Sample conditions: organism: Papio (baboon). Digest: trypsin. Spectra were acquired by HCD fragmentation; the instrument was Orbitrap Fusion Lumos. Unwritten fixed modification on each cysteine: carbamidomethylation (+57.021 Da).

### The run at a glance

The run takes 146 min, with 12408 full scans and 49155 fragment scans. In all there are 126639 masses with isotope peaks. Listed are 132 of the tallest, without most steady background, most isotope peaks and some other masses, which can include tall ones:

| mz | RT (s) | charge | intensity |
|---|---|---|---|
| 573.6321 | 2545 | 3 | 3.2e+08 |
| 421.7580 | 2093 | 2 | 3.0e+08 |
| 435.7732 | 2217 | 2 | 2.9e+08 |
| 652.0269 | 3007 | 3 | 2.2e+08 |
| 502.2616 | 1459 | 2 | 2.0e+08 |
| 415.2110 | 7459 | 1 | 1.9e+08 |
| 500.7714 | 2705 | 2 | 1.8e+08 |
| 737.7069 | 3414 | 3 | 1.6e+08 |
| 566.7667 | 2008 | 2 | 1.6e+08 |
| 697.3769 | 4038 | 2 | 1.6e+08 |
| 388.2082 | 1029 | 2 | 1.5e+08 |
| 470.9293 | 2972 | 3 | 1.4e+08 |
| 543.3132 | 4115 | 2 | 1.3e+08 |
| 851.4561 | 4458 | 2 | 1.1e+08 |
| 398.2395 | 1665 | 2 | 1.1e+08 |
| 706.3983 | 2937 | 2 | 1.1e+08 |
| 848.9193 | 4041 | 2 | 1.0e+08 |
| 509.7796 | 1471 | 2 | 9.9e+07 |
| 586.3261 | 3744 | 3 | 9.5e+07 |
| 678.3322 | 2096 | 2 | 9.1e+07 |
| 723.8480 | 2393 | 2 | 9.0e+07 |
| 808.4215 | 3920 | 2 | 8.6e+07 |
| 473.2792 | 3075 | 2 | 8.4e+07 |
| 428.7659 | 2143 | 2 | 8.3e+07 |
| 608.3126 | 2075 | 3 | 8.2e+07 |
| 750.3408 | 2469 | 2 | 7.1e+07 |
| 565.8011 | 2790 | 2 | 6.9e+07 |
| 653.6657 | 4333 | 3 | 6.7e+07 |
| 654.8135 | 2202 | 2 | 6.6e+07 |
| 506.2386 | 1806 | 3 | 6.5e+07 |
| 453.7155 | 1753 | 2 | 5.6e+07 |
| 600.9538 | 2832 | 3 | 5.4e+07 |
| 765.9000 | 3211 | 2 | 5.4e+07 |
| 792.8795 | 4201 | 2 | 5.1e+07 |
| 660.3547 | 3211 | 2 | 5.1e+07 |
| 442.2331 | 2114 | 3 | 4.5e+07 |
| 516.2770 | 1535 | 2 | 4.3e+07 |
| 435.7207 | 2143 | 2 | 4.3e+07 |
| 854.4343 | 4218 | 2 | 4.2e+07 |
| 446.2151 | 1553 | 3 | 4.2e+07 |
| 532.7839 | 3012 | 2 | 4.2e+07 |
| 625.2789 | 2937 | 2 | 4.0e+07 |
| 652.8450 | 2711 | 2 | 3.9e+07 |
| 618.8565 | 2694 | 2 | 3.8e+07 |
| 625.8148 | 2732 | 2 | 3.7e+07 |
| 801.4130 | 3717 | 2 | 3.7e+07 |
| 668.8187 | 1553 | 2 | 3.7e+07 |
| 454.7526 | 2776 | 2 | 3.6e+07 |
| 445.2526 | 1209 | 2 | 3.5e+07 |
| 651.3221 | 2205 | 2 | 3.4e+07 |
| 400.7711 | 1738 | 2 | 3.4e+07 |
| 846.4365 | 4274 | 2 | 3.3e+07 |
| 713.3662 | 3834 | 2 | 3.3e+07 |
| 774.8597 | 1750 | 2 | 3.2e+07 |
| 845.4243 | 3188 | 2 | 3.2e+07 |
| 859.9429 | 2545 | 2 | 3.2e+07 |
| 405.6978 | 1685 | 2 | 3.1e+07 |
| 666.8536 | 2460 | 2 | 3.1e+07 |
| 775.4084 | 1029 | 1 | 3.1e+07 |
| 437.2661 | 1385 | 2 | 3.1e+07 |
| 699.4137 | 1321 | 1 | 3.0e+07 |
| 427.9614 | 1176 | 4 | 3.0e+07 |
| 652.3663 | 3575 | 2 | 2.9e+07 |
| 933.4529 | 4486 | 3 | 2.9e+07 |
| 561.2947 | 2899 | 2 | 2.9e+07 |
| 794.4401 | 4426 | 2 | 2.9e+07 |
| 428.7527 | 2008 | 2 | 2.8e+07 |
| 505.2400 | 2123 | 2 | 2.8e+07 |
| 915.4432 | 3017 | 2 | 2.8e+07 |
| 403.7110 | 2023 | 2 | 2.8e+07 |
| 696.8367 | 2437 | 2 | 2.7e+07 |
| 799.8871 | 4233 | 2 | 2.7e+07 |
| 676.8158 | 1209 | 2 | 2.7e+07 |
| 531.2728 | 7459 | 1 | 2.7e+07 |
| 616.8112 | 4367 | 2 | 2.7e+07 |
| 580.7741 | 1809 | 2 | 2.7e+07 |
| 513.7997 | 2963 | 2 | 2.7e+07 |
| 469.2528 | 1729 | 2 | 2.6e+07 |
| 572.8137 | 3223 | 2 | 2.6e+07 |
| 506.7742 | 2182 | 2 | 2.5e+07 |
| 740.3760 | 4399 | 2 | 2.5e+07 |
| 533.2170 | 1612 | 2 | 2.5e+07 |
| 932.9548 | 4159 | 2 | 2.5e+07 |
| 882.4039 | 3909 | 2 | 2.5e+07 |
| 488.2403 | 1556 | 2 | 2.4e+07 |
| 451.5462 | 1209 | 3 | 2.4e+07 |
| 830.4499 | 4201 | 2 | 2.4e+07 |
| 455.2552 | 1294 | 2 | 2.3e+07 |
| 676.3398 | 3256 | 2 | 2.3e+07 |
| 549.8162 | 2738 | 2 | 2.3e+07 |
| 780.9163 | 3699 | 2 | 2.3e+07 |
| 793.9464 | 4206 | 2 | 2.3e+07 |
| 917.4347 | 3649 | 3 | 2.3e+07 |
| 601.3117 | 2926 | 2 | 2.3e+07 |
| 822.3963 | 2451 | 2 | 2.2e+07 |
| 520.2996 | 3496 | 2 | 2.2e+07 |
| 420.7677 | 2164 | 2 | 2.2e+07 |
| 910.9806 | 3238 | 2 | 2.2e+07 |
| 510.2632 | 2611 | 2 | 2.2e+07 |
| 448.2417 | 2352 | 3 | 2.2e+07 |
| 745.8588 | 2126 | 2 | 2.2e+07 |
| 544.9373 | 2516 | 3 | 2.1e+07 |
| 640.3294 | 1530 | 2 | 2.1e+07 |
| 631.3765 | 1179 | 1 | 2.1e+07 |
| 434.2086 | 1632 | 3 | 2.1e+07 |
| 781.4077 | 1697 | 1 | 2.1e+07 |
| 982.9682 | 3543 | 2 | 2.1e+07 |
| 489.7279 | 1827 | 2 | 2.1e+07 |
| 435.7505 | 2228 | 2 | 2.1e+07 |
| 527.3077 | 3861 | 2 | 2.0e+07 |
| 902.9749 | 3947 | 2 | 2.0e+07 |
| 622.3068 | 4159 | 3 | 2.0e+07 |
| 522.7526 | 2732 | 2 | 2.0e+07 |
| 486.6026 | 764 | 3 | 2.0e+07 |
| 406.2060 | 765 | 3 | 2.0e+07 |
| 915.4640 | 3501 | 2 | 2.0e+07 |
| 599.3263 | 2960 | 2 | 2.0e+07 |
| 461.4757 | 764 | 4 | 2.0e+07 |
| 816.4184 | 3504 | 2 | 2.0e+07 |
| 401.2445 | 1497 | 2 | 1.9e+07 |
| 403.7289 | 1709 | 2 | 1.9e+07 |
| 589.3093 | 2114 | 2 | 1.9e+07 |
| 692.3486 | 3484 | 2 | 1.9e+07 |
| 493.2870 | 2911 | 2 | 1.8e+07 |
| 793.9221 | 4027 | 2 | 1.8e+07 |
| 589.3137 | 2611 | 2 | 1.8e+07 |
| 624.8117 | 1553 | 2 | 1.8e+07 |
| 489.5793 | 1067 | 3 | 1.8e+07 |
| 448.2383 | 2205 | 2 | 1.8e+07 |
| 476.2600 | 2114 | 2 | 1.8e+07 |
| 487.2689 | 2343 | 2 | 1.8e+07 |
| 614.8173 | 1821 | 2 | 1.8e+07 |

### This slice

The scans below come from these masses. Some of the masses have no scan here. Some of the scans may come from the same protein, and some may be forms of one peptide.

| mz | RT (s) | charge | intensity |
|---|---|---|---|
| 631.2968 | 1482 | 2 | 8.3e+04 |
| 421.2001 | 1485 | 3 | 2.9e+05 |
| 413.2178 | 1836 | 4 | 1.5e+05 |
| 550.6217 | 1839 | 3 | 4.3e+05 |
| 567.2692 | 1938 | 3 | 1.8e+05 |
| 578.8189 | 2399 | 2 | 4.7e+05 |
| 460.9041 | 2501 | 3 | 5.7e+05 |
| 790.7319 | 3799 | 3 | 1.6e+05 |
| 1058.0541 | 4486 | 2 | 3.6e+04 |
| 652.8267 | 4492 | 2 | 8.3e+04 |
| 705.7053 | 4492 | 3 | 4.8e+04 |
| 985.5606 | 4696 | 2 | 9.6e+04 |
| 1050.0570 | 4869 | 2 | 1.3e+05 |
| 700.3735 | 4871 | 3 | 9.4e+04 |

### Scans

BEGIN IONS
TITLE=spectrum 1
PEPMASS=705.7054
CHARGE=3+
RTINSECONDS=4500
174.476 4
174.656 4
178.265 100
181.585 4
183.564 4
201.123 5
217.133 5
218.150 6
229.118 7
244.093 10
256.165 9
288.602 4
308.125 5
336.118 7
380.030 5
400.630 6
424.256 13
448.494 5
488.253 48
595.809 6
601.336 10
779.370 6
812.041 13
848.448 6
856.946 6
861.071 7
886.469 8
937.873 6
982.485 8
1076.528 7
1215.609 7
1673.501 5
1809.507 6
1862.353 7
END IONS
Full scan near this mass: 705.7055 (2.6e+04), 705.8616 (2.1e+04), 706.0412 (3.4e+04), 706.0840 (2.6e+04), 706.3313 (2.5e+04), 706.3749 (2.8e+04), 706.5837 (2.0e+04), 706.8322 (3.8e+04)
Peak labels: 256.165 = b3, 424.256 = y4-CH4SO, 488.253 = y4, 601.336 = y5, 856.946 = y16++, 886.469 = b9
ID: AAIFPGDTILETGEVIPPM[Oxidation]K
Match confidence: high

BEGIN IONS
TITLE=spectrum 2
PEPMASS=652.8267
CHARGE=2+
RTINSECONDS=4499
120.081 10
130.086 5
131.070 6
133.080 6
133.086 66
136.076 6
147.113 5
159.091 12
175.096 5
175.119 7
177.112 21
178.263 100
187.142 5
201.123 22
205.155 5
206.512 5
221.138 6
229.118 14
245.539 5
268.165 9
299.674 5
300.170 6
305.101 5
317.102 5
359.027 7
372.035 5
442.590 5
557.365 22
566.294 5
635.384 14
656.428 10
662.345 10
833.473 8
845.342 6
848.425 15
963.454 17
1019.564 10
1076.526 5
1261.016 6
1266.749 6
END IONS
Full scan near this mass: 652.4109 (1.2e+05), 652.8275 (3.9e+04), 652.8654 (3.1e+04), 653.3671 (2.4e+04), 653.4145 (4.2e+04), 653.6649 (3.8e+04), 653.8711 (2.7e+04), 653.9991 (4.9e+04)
Peak labels: 159.091 = imm. W, 175.119 = y1, 201.123 = a2, 229.118 = b2, 662.345 = y6, 848.425 = y7, 963.454 = y8, 1076.526 = y9
ID: DLIDWTDGITR
Match confidence: very high

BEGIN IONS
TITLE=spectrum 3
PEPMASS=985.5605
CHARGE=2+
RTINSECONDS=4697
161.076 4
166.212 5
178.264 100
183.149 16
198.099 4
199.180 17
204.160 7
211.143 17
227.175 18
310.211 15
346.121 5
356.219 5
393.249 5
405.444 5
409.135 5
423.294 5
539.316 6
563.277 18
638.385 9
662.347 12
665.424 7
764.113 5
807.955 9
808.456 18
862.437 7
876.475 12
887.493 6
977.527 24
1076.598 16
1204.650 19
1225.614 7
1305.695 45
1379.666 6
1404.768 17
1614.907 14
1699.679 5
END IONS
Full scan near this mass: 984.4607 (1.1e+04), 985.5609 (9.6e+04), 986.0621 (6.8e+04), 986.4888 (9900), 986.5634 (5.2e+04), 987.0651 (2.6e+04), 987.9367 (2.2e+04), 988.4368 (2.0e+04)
Peak labels: 183.149 = internal PL-CO, 199.180 = a2, 211.143 = internal PL, 227.175 = b2, 310.211 = internal PLV, 356.219 = b3, 539.316 = internal PLVTQ, 563.277 = y5, 638.385 = internal PLVTQV, 662.347 = y6, 665.424 = b6, 807.955 = y15++, 876.475 = y8, 977.527 = y9, 1076.598 = y10, 1204.650 = y11, 1305.695 = y12, 1404.768 = y13, 1614.907 = y15
ID: LLEPLVTQVTTLVNTNSK
Match confidence: moderate
Alternatives: LLEPLVTQVTTLVNTSNK - very low

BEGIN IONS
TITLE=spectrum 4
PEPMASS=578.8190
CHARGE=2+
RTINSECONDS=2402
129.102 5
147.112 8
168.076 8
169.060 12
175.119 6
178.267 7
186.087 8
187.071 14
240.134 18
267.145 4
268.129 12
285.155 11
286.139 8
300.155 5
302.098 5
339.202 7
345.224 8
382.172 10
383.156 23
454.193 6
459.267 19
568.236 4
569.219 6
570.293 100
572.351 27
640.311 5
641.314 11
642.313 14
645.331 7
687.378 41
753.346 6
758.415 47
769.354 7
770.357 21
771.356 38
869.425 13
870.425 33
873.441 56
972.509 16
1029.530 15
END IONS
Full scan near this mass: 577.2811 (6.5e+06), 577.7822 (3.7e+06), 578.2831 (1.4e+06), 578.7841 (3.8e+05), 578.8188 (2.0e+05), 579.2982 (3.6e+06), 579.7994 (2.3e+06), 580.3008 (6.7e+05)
Peak labels: 169.060 = b2-H2O, 175.119 = y1, 187.071 = b2, 300.155 = b3, 645.331 = y6, 758.415 = y7
ID: ADLVLSTQPGR
Match confidence: high
Likely interfering peptide: QGVDADINGLR (2+), giving 186.087 = b2, 285.155 = b3, 345.224 = y3, 459.267 = y4, 572.351 = y5, 687.378 = y6, 873.441 = y8, 972.509 = y9, 1029.530 = y10

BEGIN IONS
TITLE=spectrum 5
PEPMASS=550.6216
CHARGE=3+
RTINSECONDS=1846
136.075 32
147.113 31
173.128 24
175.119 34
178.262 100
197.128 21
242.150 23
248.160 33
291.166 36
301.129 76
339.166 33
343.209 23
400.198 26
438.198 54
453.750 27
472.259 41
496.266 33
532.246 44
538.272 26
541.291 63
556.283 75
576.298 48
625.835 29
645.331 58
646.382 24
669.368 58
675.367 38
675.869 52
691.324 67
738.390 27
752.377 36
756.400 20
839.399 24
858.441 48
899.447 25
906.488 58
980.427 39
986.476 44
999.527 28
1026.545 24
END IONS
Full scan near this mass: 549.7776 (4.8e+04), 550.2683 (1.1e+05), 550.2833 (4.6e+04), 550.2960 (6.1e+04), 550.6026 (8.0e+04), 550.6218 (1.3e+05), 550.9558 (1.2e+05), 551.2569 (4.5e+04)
Peak labels: 136.075 = imm. Y, 147.113 = y1, 248.160 = y2, 301.129 = b2, 400.198 = b3, 453.750 = y8++, 496.266 = y13+++, 625.835 = y11++, 646.382 = y6, 675.367 = y12++, 675.869 = y12++ isotope, 752.377 = b13++, 906.488 = y8, 986.476 = b8-H2O
ID: YHVSEKPYGIVETK
Match confidence: high

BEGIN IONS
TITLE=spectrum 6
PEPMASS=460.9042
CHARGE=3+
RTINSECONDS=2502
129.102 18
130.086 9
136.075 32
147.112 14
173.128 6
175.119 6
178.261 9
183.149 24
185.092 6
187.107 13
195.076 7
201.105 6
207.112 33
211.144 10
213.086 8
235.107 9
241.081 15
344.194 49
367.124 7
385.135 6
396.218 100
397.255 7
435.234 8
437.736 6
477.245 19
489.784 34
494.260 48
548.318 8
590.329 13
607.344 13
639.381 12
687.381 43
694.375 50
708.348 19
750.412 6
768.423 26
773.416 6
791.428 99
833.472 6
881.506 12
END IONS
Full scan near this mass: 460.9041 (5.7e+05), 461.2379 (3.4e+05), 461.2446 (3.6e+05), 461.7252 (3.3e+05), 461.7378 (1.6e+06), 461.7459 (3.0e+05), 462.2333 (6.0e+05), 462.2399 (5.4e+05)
Peak labels: 129.102 = y1-H2O, 130.086 = y1-NH3, 147.112 = y1, 241.081 = b2-H2O, 385.135 = b4-H2O, 397.255 = y3, 489.784 = y8++, 639.381 = y5, 750.412 = y6-H2O, 768.423 = y6, 881.506 = y7
ID: EEGSPLELEHLK
Match confidence: very high
Likely interfering peptide: MPSLPSYK (2+), giving 494.260 = y4, 607.344 = y5, 694.375 = y6, 791.428 = y7

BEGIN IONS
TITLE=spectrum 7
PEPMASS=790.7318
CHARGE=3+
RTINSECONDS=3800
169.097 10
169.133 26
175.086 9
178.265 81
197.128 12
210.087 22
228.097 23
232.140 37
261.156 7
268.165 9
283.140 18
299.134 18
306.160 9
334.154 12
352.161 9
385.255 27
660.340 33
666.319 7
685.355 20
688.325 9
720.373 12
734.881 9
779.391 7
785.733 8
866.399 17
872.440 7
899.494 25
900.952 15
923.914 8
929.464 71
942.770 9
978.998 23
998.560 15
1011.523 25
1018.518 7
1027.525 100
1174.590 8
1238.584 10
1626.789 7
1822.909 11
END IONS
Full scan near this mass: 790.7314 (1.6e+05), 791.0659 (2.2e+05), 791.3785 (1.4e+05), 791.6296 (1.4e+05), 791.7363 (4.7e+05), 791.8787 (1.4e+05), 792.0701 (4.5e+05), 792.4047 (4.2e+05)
Peak labels: 169.097 = internal AP, 169.133 = internal PV-CO, 197.128 = internal PV, 228.097 = b3-H2O, 232.140 = y2, 268.165 = internal APV, 299.134 = b4-H2O, 666.319 = b9-H2O, 734.881 = y12++, 872.440 = y15++, 900.952 = y16++, 929.464 = y17++, 978.998 = y18++, 1018.518 = y19-H2O++, 1027.525 = y19++
ID: GSTAPVGGGAFPTIIEREPWDGR
Match confidence: high

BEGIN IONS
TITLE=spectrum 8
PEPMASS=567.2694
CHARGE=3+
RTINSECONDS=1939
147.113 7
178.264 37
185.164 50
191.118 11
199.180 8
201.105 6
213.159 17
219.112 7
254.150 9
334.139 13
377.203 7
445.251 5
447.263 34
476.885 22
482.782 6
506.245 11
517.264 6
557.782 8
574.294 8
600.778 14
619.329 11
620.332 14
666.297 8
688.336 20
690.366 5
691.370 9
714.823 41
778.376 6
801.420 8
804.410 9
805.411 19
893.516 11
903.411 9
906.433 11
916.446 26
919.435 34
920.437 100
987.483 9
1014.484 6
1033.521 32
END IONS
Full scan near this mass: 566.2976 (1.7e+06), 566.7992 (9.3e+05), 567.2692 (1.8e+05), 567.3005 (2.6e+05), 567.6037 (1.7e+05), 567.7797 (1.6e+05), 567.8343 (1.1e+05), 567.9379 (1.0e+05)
Peak labels: 147.113 = y1, 254.150 = b3-H2O, 476.885 = y13+++, 600.778 = y11++, 666.297 = y12++, 714.823 = y13++, 1014.484 = y9
ID: ASLPMGEGSISHEEQK
Match confidence: high
Likely interfering peptide: VLDNAIETEK (2+), giving 213.159 = b2, 377.203 = y3, 506.245 = y4, 619.329 = y5, 690.366 = y6, 804.410 = y7, 919.435 = y8

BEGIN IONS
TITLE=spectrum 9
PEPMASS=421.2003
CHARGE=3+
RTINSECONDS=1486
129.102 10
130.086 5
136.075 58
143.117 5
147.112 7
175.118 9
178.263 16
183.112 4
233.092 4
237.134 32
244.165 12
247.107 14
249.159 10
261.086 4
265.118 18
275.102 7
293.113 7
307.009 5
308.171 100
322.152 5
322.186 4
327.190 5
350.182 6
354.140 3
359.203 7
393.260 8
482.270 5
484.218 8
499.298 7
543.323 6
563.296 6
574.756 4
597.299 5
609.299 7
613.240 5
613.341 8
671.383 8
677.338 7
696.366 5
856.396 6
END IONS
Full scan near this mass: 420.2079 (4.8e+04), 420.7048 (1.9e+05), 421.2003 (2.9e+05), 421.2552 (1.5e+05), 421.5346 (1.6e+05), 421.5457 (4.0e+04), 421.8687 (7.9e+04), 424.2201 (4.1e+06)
Peak labels: 129.102 = y1-H2O, 130.086 = y1-NH3, 136.075 = imm. Y, 147.112 = y1, 244.165 = y2, 249.159 = a2, 354.140 = internal DHT, 482.270 = y4, 484.218 = y8-H2O++, 574.756 = y9++, 597.299 = y5, 696.366 = y6, 856.396 = y7
ID: LYECVDHTPK
Match confidence: very high

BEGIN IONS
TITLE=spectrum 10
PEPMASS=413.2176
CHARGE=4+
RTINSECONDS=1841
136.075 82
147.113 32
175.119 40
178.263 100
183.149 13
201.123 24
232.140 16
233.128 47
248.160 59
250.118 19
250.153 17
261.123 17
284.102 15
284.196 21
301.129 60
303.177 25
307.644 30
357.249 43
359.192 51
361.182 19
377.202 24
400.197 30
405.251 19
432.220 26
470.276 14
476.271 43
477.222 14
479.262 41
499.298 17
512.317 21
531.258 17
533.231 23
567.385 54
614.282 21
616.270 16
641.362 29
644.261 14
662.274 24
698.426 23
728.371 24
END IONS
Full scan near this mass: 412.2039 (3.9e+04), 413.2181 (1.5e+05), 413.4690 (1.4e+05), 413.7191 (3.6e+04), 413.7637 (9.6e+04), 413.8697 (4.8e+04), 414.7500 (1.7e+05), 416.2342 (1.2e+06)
The same neutral mass as scan 5, in a different charge state and at about the same time. The peaks in common include scan 5's b2, b3, y1 and y2.
Peak labels: 136.075 = imm. Y, 147.113 = y1, 248.160 = y2, 301.129 = b2, 359.192 = y3-H2O, 377.202 = y3, 400.197 = b3, 476.271 = y4, 531.258 = b9++, 616.270 = b5
ID: YHVSEKPYGIVETK
Match confidence: very high
Likely interfering peptide: HIDLVEGDEGR (3+), giving 175.119 = y1, 232.140 = y2, 361.182 = y3, 479.262 = b4, 533.231 = y5, 662.274 = y6

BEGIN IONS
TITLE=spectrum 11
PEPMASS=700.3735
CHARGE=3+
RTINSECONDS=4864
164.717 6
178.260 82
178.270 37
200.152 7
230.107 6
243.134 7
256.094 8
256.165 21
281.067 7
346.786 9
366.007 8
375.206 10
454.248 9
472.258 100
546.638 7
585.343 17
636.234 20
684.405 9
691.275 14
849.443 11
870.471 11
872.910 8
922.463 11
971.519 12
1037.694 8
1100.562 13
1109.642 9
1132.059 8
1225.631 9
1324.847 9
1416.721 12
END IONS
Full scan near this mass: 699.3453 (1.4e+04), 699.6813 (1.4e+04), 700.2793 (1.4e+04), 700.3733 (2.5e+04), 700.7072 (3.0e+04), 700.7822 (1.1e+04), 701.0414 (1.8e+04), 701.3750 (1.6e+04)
Compared with scan 1, the neutral mass is about 16.00 Da lighter. The peaks in common include that scan's b3. Moved by the same mass: scan 1's y4 to 472.258, y5 to 585.343.
Peak labels: 243.134 = internal LE, 256.165 = b3, 375.206 = y3, 454.248 = y4-H2O, 472.258 = y4, 585.343 = y5, 684.405 = y6, 870.471 = y8, 971.519 = y9, 1100.562 = y10
ID: AAIFPGDTILETGEVIPPMK
Match confidence: high

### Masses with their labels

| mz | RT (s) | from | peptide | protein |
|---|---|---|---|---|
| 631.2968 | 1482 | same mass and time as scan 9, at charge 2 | LYECVDHTPK | Glutathione S-transferase omega (A0A096P6I7) |
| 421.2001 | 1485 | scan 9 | LYECVDHTPK | Glutathione S-transferase omega (A0A096P6I7) |
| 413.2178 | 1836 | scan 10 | YHVSEKPYGIVETK | TOPORS |
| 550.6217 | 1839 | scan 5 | YHVSEKPYGIVETK | TOPORS |
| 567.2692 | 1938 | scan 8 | ASLPMGEGSISHEEQK | PLXNA1 |
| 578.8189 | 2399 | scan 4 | ADLVLSTQPGR | SLC3A2 |
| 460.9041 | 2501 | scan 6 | EEGSPLELEHLK | SLC3A2 |
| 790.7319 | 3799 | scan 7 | GSTAPVGGGAFPTIIEREPWDGR | PDIA6 |
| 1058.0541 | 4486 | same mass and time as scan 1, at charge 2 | AAIFPGDTILETGEVIPPM[Oxidation]K | TOPORS |
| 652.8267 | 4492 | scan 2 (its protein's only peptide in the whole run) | DLIDWTDGITR | Rab5 GDP/GTP exchange factor (A0A2I3NGX4) (rests on one peptide) |
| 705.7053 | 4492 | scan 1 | AAIFPGDTILETGEVIPPM[Oxidation]K | TOPORS |
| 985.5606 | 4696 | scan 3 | LLEPLVTQVTTLVNTNSK (uncertain) | - |
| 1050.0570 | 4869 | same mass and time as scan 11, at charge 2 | AAIFPGDTILETGEVIPPMK | TOPORS |
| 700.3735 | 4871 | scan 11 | AAIFPGDTILETGEVIPPMK | TOPORS |

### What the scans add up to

- Scans 1, 5, 10 and 11: 2 peptides of NADH dehydrogenase [ubiquinone] 1 beta subcomplex subunit 6 (TOPORS, A0A096P1D6, Papio anubis). These scans cover residues 88-121 of its 128 residues.
- Scans 4 and 6: 2 peptides of Amino acid transporter heavy chain SLC3A2 (SLC3A2, A0A2I3N0V4, Papio anubis). These scans cover residues 563-585 of its 600 residues.